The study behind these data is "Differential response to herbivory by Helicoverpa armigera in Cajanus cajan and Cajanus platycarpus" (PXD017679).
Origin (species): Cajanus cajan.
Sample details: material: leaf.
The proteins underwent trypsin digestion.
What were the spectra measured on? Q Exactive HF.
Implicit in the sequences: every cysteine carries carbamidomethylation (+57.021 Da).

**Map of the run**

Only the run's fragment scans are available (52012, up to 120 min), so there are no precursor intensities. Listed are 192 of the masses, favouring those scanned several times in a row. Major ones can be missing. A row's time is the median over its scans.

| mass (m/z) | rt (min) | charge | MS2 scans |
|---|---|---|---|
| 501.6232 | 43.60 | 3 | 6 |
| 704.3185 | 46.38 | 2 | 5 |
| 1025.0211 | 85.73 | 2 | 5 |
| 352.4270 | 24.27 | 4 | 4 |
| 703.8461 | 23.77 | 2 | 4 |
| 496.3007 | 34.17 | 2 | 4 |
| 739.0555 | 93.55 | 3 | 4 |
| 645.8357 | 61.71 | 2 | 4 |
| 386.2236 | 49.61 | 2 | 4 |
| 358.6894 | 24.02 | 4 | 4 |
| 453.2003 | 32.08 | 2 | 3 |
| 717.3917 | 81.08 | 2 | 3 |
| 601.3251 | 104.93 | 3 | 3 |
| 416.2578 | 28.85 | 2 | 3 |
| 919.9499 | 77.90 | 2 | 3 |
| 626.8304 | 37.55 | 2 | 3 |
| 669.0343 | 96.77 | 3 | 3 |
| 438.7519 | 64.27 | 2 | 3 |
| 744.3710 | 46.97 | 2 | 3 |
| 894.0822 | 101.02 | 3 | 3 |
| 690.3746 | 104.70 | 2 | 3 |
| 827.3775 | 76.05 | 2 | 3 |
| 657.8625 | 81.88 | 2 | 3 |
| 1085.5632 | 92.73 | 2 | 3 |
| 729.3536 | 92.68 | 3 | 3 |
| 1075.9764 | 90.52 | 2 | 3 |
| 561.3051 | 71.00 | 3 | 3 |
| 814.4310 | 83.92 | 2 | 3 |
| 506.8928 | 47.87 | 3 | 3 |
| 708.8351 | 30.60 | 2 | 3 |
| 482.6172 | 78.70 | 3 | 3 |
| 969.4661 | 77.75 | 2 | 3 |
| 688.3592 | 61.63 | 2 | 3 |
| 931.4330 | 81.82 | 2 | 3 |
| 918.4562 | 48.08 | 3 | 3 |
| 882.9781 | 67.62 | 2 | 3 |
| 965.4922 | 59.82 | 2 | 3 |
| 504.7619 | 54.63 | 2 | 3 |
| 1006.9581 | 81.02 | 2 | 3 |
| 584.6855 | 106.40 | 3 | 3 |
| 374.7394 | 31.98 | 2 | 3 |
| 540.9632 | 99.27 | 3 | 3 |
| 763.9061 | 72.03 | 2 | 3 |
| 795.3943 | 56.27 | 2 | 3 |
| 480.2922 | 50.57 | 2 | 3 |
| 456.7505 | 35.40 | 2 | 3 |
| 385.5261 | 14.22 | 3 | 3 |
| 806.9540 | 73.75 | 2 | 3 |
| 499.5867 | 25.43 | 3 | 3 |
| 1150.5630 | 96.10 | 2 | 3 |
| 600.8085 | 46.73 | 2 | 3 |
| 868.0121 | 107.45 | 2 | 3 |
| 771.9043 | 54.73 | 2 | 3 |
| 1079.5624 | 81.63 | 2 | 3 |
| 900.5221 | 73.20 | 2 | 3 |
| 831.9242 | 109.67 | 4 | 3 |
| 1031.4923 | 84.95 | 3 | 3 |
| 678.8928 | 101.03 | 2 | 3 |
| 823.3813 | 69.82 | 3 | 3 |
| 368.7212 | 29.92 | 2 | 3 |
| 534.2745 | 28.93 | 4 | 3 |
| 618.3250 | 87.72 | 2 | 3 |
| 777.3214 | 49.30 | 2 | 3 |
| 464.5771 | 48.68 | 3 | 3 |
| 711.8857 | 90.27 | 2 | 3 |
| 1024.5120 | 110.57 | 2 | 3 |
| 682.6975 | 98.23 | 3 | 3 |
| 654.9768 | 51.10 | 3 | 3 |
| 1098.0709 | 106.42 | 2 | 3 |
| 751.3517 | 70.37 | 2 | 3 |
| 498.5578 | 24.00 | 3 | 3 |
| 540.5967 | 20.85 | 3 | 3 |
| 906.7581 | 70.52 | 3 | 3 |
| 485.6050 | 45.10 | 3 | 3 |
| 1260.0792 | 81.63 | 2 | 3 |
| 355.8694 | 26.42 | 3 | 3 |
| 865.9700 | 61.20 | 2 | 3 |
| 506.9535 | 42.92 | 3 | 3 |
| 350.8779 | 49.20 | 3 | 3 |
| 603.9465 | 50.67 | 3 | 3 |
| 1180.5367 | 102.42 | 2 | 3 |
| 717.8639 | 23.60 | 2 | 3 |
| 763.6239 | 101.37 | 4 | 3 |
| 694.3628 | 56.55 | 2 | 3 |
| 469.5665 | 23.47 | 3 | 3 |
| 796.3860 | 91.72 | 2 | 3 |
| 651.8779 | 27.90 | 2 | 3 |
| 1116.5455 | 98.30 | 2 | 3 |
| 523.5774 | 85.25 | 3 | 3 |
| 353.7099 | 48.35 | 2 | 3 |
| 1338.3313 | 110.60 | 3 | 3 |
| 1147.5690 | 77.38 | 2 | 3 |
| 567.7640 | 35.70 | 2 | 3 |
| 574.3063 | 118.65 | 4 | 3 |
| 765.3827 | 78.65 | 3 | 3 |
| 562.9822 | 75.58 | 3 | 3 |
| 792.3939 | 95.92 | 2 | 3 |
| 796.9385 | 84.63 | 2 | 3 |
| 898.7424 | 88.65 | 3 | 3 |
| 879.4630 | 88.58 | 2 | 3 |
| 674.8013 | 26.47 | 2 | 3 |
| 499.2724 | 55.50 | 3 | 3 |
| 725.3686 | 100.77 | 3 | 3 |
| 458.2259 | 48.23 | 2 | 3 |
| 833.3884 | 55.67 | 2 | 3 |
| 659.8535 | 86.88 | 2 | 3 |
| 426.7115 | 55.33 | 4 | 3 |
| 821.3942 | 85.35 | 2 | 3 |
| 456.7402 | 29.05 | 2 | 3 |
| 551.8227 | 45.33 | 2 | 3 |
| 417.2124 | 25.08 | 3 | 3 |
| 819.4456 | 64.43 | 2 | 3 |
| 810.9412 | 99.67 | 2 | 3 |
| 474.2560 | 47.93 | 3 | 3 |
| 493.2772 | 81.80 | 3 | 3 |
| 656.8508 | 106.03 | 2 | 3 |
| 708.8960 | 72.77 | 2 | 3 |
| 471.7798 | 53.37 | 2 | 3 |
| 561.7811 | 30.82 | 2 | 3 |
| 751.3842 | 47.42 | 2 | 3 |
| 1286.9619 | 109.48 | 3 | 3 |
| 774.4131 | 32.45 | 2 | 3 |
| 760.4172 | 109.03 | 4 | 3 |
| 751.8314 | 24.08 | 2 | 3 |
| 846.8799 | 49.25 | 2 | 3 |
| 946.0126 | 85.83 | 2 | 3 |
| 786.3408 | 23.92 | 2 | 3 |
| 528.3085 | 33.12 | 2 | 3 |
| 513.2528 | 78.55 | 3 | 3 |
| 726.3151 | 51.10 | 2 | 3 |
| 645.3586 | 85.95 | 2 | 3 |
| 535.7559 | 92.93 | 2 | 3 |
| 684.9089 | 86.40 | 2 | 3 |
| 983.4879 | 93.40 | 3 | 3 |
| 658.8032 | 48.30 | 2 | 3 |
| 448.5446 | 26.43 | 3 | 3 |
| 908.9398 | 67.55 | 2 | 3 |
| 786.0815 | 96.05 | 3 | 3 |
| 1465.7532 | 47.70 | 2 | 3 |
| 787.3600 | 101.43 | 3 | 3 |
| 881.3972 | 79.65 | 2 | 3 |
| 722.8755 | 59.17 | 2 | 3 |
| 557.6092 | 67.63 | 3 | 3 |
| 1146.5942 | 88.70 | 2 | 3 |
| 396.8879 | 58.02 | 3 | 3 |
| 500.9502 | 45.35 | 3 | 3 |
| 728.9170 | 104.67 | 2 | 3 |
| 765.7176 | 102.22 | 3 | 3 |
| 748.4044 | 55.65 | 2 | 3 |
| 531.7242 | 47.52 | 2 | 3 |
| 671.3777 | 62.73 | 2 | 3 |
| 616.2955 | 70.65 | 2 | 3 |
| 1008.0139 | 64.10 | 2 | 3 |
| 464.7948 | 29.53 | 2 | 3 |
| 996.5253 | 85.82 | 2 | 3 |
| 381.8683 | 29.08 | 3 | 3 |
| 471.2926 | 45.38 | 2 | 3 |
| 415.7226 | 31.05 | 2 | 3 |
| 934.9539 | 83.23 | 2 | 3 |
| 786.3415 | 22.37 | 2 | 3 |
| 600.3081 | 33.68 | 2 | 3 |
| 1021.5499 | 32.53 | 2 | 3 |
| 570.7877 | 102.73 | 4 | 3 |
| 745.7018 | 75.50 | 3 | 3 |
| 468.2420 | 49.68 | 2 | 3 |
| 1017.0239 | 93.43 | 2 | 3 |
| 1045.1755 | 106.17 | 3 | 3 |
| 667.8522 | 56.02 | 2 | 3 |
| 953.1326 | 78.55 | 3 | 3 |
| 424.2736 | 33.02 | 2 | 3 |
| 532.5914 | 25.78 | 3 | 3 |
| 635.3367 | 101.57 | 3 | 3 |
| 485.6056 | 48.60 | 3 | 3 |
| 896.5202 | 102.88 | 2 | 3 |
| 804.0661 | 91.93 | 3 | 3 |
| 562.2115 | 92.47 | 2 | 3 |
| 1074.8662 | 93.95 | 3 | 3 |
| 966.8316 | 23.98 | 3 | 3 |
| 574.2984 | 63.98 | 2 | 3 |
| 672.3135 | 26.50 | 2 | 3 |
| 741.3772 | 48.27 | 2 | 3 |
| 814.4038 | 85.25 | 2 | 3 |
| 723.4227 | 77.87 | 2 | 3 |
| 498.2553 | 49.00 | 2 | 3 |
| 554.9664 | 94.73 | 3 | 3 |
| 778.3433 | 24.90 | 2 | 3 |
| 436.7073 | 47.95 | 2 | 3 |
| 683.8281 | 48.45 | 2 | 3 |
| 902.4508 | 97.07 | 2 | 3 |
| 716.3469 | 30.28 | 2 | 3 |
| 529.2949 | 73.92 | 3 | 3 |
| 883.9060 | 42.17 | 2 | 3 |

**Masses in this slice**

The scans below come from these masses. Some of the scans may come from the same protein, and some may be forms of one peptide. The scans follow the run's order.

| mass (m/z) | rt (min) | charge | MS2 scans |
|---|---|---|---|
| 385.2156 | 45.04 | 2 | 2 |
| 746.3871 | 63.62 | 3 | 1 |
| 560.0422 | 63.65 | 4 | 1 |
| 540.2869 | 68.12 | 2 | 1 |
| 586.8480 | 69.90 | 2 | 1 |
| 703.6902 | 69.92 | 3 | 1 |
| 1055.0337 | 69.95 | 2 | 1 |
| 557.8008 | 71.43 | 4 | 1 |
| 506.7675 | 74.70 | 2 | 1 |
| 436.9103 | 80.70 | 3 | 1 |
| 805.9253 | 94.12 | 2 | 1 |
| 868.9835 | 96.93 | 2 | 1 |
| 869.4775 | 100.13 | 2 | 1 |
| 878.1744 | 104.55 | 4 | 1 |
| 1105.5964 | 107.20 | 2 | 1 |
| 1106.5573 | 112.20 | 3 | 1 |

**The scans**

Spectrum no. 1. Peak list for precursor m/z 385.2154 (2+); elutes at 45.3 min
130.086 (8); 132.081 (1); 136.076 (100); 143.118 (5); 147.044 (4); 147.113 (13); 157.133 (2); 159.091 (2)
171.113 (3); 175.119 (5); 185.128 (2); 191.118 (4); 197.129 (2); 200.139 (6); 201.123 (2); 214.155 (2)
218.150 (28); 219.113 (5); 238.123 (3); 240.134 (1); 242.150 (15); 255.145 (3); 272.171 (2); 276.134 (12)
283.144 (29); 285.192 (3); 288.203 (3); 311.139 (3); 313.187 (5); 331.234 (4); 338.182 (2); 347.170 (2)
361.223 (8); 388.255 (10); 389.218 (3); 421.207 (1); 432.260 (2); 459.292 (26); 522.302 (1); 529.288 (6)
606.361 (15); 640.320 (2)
First choice: YFAGIAK
How sure: almost certain
Fragment matches: {"136.076": "imm Y", "283.144": "a2", "218.150": "y2", "459.292": "y5", "242.150": "int AGI", "606.361": "y6", "147.113": "y1", "276.134": "int FAG", "388.255": "y4", "130.086": "y1-NH3", "200.139": "y2-H2O", "219.113": "int FA", "313.187": "int AGIA", "143.118": "int GI-CO", "191.118": "int FA-CO", "331.234": "y3", "171.113": "int GI", "311.139": "b2", "389.218": "int FAGI", "157.133": "int IA-CO", "201.123": "y2-NH3", "185.128": "int IA"}

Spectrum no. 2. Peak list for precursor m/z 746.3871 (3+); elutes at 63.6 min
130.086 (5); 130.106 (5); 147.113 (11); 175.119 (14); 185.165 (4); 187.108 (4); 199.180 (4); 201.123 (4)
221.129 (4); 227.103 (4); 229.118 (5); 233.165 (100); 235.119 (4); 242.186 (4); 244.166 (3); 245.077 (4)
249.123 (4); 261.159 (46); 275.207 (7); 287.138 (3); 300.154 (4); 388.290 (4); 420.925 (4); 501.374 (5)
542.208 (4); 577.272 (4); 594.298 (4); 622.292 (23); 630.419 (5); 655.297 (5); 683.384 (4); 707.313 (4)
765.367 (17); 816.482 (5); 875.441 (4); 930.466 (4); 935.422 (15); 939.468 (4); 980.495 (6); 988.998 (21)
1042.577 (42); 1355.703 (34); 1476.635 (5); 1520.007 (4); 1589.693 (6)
First choice: FIVEAANHPTDPEADEILKK
How sure: almost certain
Fragment matches: {"233.165": "a2", "261.159": "b2", "1042.577": "y9", "1355.703": "y12", "988.998": "y18++", "147.113": "y1", "275.207": "y2", "980.495": "y18-NH3++", "816.482": "y7", "229.118": "int VE", "501.374": "y4", "630.419": "y5", "655.297": "int PEADEI", "130.086": "y1-NH3", "939.468": "y17++", "227.103": "int PE", "242.186": "int LK", "388.290": "y3", "245.077": "int DE", "930.466": "y17-H2O++", "542.208": "int PEADE", "201.123": "int VE-CO", "235.119": "int HP", "300.154": "int VEA"}

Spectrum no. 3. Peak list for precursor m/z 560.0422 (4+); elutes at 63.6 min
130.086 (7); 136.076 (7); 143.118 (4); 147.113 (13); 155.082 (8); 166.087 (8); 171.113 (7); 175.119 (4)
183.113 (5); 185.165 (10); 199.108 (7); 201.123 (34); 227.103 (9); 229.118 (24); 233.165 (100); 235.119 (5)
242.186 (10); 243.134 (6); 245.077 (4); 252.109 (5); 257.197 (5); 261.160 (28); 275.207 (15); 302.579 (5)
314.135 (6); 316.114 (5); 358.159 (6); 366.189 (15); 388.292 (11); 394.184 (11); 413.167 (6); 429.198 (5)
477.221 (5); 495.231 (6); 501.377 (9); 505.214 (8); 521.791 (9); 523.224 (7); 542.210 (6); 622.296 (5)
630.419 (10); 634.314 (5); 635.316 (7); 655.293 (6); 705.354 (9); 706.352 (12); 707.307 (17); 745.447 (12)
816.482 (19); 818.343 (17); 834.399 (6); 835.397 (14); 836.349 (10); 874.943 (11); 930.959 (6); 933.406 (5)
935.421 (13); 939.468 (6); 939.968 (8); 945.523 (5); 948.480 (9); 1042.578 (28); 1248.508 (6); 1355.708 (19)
Same neutral mass as scan 2, in a different charge state and at about the same time. Shared peaks include scan 2's y2, y3, y4, y5, y7, y9, y12 and y17++.
First choice: FIVEAANHPTDPEADEILKK
How sure: almost certain
Fragment matches: {"233.165": "a2", "201.123": "int VE-CO", "261.160": "b2", "1042.578": "y9", "229.118": "int VE", "1355.708": "y12", "816.482": "y7", "275.207": "y2", "147.113": "y1", "745.447": "y6", "874.943": "y16++", "388.292": "y3", "394.184": "int AANH", "630.419": "y5", "242.186": "int LK", "501.377": "y4", "521.791": "y9++", "227.103": "int PE", "939.968": "y17++ isotope", "130.086": "y1-NH3", "171.113": "int PT-CO", "199.108": "int PT", "314.135": "int PTD", "655.293": "int PEADEI", "358.159": "int DEI", "939.468": "y17++", "413.167": "int DPEA", "243.134": "int EI", "930.959": "y17-NH3++", "542.210": "int PEADE", "257.197": "y2-H2O", "945.523": "y8", "235.119": "int HP", "252.109": "int NH", "316.114": "int EAD", "429.198": "int ADEI", "245.077": "int DE"}

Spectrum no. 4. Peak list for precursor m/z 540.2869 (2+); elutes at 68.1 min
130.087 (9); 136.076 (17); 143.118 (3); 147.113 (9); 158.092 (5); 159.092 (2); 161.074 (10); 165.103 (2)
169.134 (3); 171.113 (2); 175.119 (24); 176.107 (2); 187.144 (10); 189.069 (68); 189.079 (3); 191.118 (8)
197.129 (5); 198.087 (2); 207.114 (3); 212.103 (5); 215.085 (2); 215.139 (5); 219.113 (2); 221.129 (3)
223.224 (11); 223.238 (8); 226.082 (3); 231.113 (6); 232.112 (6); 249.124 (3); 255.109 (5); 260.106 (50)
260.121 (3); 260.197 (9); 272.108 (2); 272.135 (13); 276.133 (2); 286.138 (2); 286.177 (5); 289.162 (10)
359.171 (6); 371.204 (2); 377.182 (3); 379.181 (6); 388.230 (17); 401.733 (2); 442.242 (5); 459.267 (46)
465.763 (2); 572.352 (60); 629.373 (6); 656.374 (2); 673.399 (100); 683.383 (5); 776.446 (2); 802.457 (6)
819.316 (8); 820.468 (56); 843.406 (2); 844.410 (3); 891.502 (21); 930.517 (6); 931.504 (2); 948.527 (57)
First choice: MGAFTLAVNR
How sure: almost certain
Fragment matches: {"673.399": "y6", "189.069": "b2", "572.352": "y5", "948.527": "y9", "820.468": "y7", "260.106": "b3", "459.267": "y4", "175.119": "y1", "891.502": "y8", "388.230": "y3", "272.135": "y2-NH3", "161.074": "a2", "187.144": "int TL-CO", "289.162": "y2", "191.118": "int AF-CO", "930.517": "y9-H2O", "231.113": "int FT-H2O", "802.457": "y7-H2O", "232.112": "a3", "286.177": "int TLA", "215.139": "int TL", "442.242": "y4-NH3", "158.092": "y1-NH3", "197.129": "int TL-H2O", "221.129": "int FT-CO", "143.118": "int AV-CO", "377.182": "int GAFT", "249.124": "int FT", "931.504": "y9-NH3", "219.113": "int AF", "656.374": "y6-NH3", "276.133": "int GAF", "465.763": "y9-H2O++", "371.204": "y3-NH3", "401.733": "y7-H2O++", "171.113": "int AV"}

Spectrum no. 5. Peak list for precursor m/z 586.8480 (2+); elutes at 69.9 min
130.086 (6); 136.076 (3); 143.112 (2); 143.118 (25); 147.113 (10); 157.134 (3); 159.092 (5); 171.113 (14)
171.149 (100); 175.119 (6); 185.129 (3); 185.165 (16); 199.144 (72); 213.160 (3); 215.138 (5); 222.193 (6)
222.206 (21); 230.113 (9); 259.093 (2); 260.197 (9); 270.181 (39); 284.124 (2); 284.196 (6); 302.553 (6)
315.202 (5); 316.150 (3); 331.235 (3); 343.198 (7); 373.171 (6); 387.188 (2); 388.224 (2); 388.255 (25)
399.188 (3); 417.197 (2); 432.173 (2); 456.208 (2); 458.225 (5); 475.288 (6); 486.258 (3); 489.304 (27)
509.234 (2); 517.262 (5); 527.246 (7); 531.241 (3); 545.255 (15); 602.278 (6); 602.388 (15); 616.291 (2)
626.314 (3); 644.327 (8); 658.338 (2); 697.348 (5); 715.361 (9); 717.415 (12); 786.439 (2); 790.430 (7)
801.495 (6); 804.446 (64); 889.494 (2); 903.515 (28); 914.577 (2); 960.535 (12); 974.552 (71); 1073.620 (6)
First choice: VVAVSDITGAIK
How sure: almost certain
Fragment matches: {"171.149": "a2", "199.144": "b2", "974.552": "y10", "804.446": "y8", "270.181": "b3", "903.515": "y9", "489.304": "y5", "388.255": "y4", "143.118": "int VA-CO", "602.388": "y6", "171.113": "int VA", "717.415": "y7", "147.113": "y1", "260.197": "y2", "230.113": "int TGA", "343.198": "int ITGA", "130.086": "y1-NH3", "373.171": "int AVSD", "1073.620": "y11", "215.138": "int IT", "185.129": "int AI", "157.134": "int AI-CO", "331.235": "y3", "316.150": "int SDI", "387.188": "int DITG", "417.197": "int SDIT", "786.439": "y8-H2O"}

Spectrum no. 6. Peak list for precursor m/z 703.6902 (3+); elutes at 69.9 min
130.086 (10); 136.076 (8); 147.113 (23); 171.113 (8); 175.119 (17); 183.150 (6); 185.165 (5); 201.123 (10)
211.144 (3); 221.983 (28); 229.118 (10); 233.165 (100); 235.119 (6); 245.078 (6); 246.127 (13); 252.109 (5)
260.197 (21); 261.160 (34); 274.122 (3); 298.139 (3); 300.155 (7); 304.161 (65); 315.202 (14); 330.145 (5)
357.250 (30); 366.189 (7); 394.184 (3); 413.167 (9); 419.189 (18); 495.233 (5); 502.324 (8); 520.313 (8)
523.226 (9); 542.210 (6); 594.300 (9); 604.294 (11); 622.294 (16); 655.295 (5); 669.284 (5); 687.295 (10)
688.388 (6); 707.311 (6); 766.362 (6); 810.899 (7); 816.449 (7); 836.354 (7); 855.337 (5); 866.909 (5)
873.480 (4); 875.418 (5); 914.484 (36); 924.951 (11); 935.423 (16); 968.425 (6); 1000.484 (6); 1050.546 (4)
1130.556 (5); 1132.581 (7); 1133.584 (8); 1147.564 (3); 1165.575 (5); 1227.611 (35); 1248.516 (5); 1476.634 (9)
Compared with scan 2, this peptide measures about 128.09 Da lighter. The peaks in common include scan 2's b2 and y1. Shifted by that mass: that scan's y3 to 260.197 (y2 here), y5 to 502.324 (y4 here), y7 to 688.388 (y6 here), y9 to 914.484 (y8 here), y12 to 1227.611 (y11 here).
First choice: FIVEAANHPTDPEADEILK
How sure: almost certain
Fragment matches: {"233.165": "a2", "914.484": "y8", "1227.611": "y11", "261.160": "b2", "147.113": "y1", "260.197": "y2", "924.951": "y17++", "130.086": "y1-NH3", "413.167": "int DPEA", "502.324": "y4", "810.899": "y15++", "300.155": "int VEA", "542.210": "int PEADE", "688.388": "y6", "1130.556": "y10", "655.295": "int PEADEI", "875.418": "y16++", "866.909": "y16-NH3++", "394.184": "int AANH", "298.139": "int PEA"}

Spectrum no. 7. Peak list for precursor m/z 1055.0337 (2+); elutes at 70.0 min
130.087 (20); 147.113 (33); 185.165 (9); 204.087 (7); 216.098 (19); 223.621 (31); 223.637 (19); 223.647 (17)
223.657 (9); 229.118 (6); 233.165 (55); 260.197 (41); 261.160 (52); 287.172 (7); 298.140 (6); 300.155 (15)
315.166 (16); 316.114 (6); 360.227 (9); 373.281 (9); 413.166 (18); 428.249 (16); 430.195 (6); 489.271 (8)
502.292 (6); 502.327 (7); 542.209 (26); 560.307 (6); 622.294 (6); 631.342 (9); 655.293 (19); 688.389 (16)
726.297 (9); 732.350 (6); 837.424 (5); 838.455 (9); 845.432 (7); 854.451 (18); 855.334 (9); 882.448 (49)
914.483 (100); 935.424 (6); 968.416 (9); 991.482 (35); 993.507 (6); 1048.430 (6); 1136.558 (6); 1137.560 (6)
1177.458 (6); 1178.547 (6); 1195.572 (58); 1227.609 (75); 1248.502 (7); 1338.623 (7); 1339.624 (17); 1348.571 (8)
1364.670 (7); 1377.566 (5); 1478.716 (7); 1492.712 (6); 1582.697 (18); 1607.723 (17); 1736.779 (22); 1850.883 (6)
The same neutral mass as scan 6, in a different charge state and at about the same time. The peaks in common include scan 6's b2, y1, y2, y4, y6, y8 and y11.
First choice: FIVEAANHPTDPEADEILK
How sure: almost certain
Fragment matches: {"914.483": "y8", "1227.609": "y11", "1195.572": "b11", "233.165": "a2", "261.160": "b2", "882.448": "b8", "260.197": "y2", "147.113": "y1", "542.209": "int PEADE", "1736.779": "b16", "130.087": "y1-NH3", "655.293": "int PEADEI", "413.166": "int DPEA", "854.451": "a8", "1607.723": "b15", "688.389": "y6", "300.155": "int VEA", "373.281": "y3", "631.342": "b6", "360.227": "b3", "489.271": "b4", "502.327": "y4", "1478.716": "y13", "1364.670": "y12", "560.307": "b5", "1492.712": "b14", "229.118": "int VE", "298.140": "int PEA", "316.114": "int EAD", "1178.547": "b11-NH3"}

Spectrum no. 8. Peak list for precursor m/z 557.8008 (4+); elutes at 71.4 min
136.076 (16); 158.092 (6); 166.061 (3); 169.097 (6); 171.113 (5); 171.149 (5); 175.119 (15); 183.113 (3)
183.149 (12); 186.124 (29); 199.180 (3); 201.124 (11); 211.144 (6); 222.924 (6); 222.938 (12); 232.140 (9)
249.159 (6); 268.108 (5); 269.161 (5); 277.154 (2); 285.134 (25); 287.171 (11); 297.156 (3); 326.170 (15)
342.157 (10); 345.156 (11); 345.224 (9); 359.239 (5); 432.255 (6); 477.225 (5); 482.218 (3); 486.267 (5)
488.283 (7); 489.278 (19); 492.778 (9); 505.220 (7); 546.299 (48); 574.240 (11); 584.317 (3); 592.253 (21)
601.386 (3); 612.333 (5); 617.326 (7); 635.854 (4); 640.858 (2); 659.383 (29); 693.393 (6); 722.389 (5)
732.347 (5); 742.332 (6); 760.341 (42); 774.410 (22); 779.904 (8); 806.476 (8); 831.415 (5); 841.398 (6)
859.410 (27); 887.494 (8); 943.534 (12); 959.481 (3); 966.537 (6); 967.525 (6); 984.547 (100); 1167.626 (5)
First choice: FHGYSPAVVTGKPIDLGGSLGR
How sure: almost certain
Fragment matches: {"984.547": "y10", "546.299": "y6", "760.341": "b7", "186.124": "int GK", "659.383": "y7", "859.410": "b8", "285.134": "b2", "774.410": "y8", "592.253": "b5", "489.278": "y5", "136.076": "imm Y", "175.119": "y1", "326.170": "int PID", "183.149": "int PI-CO", "345.156": "b6++", "201.124": "int VT", "574.240": "b5-H2O", "287.171": "int TGK", "342.157": "b3", "345.224": "y3", "232.140": "y2", "492.778": "y10++", "887.494": "y9", "505.220": "b4", "158.092": "y1-NH3", "432.255": "y4", "742.332": "b7-H2O", "966.537": "y10-H2O", "841.398": "b8-H2O", "169.097": "int PA", "211.144": "int PI", "967.525": "y10-NH3", "477.225": "a4", "269.161": "int TGK-H2O", "732.347": "a7", "831.415": "a8", "171.113": "int AV", "635.854": "y13++", "183.113": "int VT-H2O"}

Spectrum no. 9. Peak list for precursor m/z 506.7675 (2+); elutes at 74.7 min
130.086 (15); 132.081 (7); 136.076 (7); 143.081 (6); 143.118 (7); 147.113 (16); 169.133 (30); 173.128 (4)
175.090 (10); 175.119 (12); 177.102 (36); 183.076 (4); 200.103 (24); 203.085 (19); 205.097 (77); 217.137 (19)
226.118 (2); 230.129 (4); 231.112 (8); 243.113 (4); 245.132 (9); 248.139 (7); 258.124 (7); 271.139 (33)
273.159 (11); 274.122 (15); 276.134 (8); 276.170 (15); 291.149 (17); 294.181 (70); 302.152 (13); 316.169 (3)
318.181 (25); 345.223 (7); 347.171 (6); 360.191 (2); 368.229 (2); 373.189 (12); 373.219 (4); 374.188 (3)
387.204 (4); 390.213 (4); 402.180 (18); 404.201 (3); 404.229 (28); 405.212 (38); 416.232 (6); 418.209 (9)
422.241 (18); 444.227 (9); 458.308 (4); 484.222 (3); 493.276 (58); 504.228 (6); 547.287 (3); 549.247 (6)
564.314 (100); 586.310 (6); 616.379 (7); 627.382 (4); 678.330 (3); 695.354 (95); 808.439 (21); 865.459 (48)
First choice: FGLMAAQFK
How sure: almost certain
Fragment matches: {"564.314": "y5", "695.354": "y6", "205.097": "b2", "294.181": "y2", "493.276": "y4", "865.459": "y8", "405.212": "y3-NH3", "177.102": "a2", "271.139": "int AAQ", "404.229": "y3-H2O", "318.181": "b3", "200.103": "int AQ", "808.439": "y7", "217.137": "int LM-CO", "203.085": "int MA", "402.180": "int MAAQ", "422.241": "y3", "147.113": "y1", "274.122": "int MAA", "276.170": "y2-H2O", "130.086": "y1-NH3", "302.152": "int GLM", "373.189": "int GLMA", "175.090": "int MA-CO", "418.209": "int AAQF", "245.132": "int LM", "276.134": "int QF", "248.139": "int QF-CO", "347.171": "int AQF", "143.081": "int AA", "387.204": "int LMAA", "316.169": "int LMA", "547.287": "y5-NH3", "678.330": "y6-NH3"}

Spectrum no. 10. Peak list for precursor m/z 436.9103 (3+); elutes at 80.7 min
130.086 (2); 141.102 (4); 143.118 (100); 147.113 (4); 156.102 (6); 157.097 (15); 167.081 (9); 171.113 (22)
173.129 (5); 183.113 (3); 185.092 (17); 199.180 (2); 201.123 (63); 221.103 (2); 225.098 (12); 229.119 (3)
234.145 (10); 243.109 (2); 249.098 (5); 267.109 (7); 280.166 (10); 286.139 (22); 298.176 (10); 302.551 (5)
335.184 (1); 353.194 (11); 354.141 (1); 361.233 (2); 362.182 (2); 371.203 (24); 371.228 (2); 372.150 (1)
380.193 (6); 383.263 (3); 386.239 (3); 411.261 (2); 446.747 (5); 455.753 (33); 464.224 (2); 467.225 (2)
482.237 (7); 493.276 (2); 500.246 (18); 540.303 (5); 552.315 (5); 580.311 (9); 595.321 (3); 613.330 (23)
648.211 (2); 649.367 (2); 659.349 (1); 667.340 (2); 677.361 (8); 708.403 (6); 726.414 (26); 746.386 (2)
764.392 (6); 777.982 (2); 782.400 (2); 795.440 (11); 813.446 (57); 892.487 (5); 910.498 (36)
First choice: GLDIPSLLEHSK
How sure: almost certain
Fragment matches: {"143.118": "a2", "201.123": "int SL", "813.446": "y7", "910.498": "y8", "455.753": "y8++", "726.414": "y6", "371.203": "y3", "613.330": "y5", "171.113": "b2", "286.139": "b3", "500.246": "y4", "185.092": "int PS", "157.097": "int PS-CO", "225.098": "int HS", "795.440": "y7-H2O", "353.194": "y3-H2O", "280.166": "int IPS-H2O", "298.176": "int IPS", "234.145": "y2", "167.081": "int PS-H2O", "677.361": "int PSLLEH", "482.237": "y4-H2O", "267.109": "int EH", "708.403": "y6-H2O", "380.193": "int LEH", "892.487": "y8-H2O", "540.303": "int PSLLE", "173.129": "int SL-CO", "446.747": "y8-H2O++", "249.098": "int EH-H2O", "147.113": "y1", "183.113": "int SL-H2O", "229.119": "int LD", "595.321": "y5-H2O", "467.225": "int LEHS", "411.261": "int IPSL", "130.086": "y1-NH3", "493.276": "int LLEH", "362.182": "int LEH-H2O", "354.141": "int EHS"}

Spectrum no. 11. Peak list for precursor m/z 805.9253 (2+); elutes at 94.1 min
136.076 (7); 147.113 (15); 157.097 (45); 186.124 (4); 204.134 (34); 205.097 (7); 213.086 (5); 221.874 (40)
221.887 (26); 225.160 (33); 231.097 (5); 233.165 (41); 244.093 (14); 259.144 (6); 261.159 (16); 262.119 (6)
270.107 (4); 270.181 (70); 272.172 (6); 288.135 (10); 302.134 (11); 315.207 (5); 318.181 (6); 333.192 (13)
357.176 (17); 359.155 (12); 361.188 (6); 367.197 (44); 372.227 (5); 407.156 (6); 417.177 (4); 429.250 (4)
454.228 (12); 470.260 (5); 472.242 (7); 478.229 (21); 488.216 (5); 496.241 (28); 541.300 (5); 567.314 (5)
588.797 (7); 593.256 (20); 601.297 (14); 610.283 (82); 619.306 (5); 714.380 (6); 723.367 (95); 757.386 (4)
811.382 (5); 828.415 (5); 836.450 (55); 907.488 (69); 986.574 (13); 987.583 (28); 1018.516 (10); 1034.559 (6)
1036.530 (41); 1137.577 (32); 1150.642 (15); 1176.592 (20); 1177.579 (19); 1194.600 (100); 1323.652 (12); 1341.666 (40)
First choice: GVLFGTEALLNEYGK
How sure: almost certain
Fragment matches: {"1194.600": "y11", "723.367": "y6", "610.283": "y5", "270.181": "b3", "907.488": "y8", "836.450": "y7", "157.097": "b2", "367.197": "y3", "1036.530": "y9", "233.165": "int LF-CO", "1341.666": "y12", "204.134": "y2", "1137.577": "y10", "496.241": "y4", "478.229": "y4-H2O", "593.256": "y5-NH3", "1176.592": "y11-H2O", "1177.579": "y11-NH3", "357.176": "int LNE", "261.159": "int LF", "147.113": "y1", "244.093": "int NE", "359.155": "int GTEA", "1323.652": "y12-H2O", "302.134": "int TEA", "1018.516": "y9-H2O", "136.076": "imm Y", "205.097": "int FG", "588.797": "y11-H2O++", "407.156": "int NEY", "318.181": "int LFG", "470.260": "int LLNE", "231.097": "int TE", "213.086": "int TE-H2O", "757.386": "b8-H2O", "186.124": "y2-H2O"}

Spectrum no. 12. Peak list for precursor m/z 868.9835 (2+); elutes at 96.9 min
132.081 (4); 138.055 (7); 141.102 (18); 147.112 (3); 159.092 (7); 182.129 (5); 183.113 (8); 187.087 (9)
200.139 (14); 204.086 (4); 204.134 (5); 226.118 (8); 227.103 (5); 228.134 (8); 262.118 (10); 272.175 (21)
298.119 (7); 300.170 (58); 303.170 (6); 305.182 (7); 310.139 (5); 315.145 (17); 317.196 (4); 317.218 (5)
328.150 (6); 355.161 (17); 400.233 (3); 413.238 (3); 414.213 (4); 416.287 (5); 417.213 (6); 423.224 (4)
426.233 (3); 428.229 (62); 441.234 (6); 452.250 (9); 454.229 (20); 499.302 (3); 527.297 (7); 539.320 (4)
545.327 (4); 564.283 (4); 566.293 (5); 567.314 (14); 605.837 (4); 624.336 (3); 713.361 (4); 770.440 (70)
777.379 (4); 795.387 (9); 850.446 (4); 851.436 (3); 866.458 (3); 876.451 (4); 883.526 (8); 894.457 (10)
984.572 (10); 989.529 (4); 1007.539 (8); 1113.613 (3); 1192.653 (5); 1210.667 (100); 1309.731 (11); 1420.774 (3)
First choice: LWQVPETLPQEVLGK
How sure: almost certain
Fragment matches: {"1210.667": "y11", "770.440": "y7", "428.229": "b3", "300.170": "b2", "272.175": "a2", "454.229": "int QVPE", "315.145": "int WQ", "355.161": "int PQE", "567.314": "int PQEVL", "200.139": "int QV-CO", "1309.731": "y12", "984.572": "y9", "226.118": "int PQ", "883.526": "y8", "228.134": "int QV", "527.297": "b4", "159.092": "imm W", "328.150": "int PET", "441.234": "int PETL", "204.134": "y2", "310.139": "int PET-H2O", "317.218": "y3", "416.287": "y4", "227.103": "int PE", "605.837": "y11++", "414.213": "int WQV", "545.327": "y5", "1113.613": "y10", "147.112": "y1", "624.336": "int PQEVLG", "400.233": "a3", "499.302": "a4"}

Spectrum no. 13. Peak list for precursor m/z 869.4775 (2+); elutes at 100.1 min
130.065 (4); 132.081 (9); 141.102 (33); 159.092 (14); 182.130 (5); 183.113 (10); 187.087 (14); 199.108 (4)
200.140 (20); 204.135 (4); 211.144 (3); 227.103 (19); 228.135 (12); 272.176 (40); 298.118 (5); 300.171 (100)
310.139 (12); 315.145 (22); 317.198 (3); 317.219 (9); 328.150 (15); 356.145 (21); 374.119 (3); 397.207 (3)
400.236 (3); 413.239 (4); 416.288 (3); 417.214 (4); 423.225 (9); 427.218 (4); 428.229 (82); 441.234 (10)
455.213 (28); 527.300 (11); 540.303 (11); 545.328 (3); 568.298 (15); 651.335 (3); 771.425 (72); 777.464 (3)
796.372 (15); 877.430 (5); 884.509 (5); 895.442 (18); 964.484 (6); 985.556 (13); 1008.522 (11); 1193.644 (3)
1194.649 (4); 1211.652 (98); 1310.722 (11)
Against scan 12, this peptide measures about 0.99 Da heavier. The peaks in common include scan 12's b2, b3, b4, y2, y3, y4 and y5. Moved by the same mass: scan 12's y7 to 771.425, y8 to 884.509, y9 to 985.556, y11 to 1211.652, y12 to 1310.722.
First choice: LWQVPETLPQ[+0.9840]EVLGK
How sure: almost certain
Fragment matches: {"300.171": "b2", "1211.652": "y11", "428.229": "b3", "771.425": "y7", "272.176": "a2", "455.213": "int PQ[+0.9840]EV", "315.145": "int WQ", "356.145": "int PQ[+0.9840]E", "200.140": "int QV-CO", "227.103": "int PE", "568.298": "int PQ[+0.9840]EVL", "328.150": "int PET", "159.092": "imm W", "985.556": "y9", "310.139": "int PET-H2O", "228.135": "int QV", "527.300": "b4", "1310.722": "y12", "441.234": "int PETL", "317.219": "y3", "884.509": "y8", "199.108": "int PE-CO", "204.135": "y2", "427.218": "int VPET", "545.328": "y5", "416.288": "y4", "400.236": "a3", "211.144": "int LP"}

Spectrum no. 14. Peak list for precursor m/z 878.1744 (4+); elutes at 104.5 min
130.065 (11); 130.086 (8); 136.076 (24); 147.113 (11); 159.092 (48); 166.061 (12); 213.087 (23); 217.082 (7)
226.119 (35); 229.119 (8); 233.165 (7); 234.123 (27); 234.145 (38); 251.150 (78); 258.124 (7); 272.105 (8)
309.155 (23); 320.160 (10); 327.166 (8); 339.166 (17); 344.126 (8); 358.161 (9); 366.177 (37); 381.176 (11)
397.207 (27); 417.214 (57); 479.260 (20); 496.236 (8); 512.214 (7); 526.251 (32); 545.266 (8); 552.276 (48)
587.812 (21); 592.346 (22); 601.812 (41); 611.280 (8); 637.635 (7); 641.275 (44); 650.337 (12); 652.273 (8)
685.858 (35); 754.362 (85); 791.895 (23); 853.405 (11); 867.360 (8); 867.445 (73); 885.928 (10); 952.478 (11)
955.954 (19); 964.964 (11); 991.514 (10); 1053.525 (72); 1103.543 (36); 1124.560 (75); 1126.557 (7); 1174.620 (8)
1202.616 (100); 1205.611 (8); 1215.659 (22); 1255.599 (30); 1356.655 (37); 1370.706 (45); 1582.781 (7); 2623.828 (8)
First choice: IHDLIGTHTDVPAPDMGTGPQTMAWILDEYSK
How sure: almost certain
Fragment matches: {"1202.616": "b11", "754.362": "y6", "251.150": "b2", "1124.560": "y9", "867.445": "y7", "1053.525": "y8", "159.092": "imm W", "552.276": "b10++", "1370.706": "b13", "641.275": "y5", "601.812": "b11++", "234.145": "y2", "366.177": "b3", "1356.655": "y11", "1103.543": "b10", "685.858": "b13++", "226.119": "int PQ", "526.251": "y4", "1255.599": "y10", "397.207": "y3", "136.076": "imm Y", "213.087": "int PD", "309.155": "int PQT-H2O", "791.895": "b15++", "592.346": "b5", "479.260": "b4", "955.954": "b19-H2O++", "650.337": "b12++", "381.176": "int PAPD", "964.964": "b19++", "147.113": "y1", "885.928": "b17++", "358.161": "int LDE", "344.126": "int PDM", "1174.620": "a11", "327.166": "int PQT", "130.086": "y1-NH3", "229.119": "int DL", "258.124": "int AW", "1582.781": "b15", "217.082": "int TD", "512.214": "int PAPDM"}

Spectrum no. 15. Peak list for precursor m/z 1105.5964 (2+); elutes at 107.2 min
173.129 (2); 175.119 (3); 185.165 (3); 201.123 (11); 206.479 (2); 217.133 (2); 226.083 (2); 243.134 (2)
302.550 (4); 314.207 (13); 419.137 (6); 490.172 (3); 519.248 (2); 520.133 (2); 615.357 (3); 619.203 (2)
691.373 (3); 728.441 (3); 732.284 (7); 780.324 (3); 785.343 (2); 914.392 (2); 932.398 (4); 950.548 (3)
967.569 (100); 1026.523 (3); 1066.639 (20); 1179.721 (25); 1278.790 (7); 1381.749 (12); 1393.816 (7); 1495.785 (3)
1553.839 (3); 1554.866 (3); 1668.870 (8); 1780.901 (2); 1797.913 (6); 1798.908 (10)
First choice: SILVEDCDVLVPAALGGVINR
How sure: almost certain
Fragment matches: {"967.569": "y10", "1179.721": "y12", "1066.639": "y11", "314.207": "b3", "201.123": "b2", "1798.908": "y17 isotope", "1668.870": "y16", "1278.790": "y13", "1393.816": "y14", "1797.913": "y17", "932.398": "b8", "615.357": "y6", "728.441": "y7", "175.119": "y1", "950.548": "y10-NH3", "1553.839": "y15", "173.129": "a2", "520.133": "int EDCD", "1780.901": "y17-NH3", "914.392": "b8-H2O"}

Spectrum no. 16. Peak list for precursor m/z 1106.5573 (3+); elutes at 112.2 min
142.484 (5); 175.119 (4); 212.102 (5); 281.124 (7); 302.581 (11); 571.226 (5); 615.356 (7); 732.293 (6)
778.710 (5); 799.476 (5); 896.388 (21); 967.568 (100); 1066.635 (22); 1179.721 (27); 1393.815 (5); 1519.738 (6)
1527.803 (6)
First choice: GFHGGDPIDPNSILVEDCDVLVPAALGGVINR picked at isotope +1
How sure: more likely than not
Not ruled out: GFHGGDPIDPN[+0.9840]SILVEDCDVLVPAALGGVINR (less likely)
Either deamidation, or the instrument picked a heavier isotope.
Fragment matches for the leading candidate: {"967.568": "y10", "1179.721": "y12", "1066.635": "y11", "896.388": "b9", "615.356": "y6", "799.476": "y8", "212.102": "int PN", "1393.815": "y14", "571.226": "b6", "175.119": "y1"}

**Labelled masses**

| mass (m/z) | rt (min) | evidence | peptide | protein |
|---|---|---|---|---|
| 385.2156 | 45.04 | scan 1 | YFAGIAK | NAD(P)H dehydrogenase (quinone) (A0A151REI8) |
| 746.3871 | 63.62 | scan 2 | FIVEAANHPTDPEADEILKK | Glutamate dehydrogenase (A0A151T9S6) |
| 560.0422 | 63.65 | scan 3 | FIVEAANHPTDPEADEILKK | Glutamate dehydrogenase (A0A151T9S6) |
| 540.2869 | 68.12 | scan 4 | MGAFTLAVNR | Glutamate dehydrogenase (A0A151T9S6) |
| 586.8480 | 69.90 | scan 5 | VVAVSDITGAIK | Glutamate dehydrogenase (A0A151T9S6) |
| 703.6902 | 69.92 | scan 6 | FIVEAANHPTDPEADEILK | Glutamate dehydrogenase (A0A151T9S6) |
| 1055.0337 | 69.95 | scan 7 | FIVEAANHPTDPEADEILK | Glutamate dehydrogenase (A0A151T9S6) |
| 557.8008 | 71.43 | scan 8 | FHGYSPAVVTGKPIDLGGSLGR | Glutamate dehydrogenase (A0A151T9S6) |
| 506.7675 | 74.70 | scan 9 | FGLMAAQFK | NAD(P)H dehydrogenase (quinone) (A0A151REI8) |
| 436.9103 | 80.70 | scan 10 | GLDIPSLLEHSK | Glutamate dehydrogenase (A0A151T9S6) |
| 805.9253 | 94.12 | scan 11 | GVLFGTEALLNEYGK | Glutamate dehydrogenase (A0A151T9S6) |
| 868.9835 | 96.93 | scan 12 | LWQVPETLPQEVLGK | NAD(P)H dehydrogenase (quinone) (A0A151REI8) |
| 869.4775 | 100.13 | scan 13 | LWQVPETLPQ[+0.9840]EVLGK | NAD(P)H dehydrogenase (quinone) (A0A151REI8) |
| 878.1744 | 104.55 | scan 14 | IHDLIGTHTDVPAPDMGTGPQTMAWILDEYSK | Glutamate dehydrogenase (A0A151T9S6) |
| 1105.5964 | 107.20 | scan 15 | SILVEDCDVLVPAALGGVINR | Glutamate dehydrogenase (A0A151T9S6) |
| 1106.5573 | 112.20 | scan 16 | GFHGGDPIDPNSILVEDCDVLVPAALGGVINR picked at isotope +1 (uncertain) | Glutamate dehydrogenase (A0A151T9S6) |

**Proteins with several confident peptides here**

- Scans 1, 9, 12 and 13: 3 peptides of NAD(P)H dehydrogenase (quinone) (KK1_037830, A0A151REI8). These scans cover residues 35-49, 80-88 and 189-195 of its 201 residues.
- Scans 2, 3, 4, 5, 6, 7, 8, 10, 11, 14, 15 and 16: 10 peptides of Glutamate dehydrogenase (KK1_018373, A0A151T9S6). These scans cover residues 135-188, 195-209, 239-250, 254-265, 272-303, 313-332 and 397-406 of its 418 residues.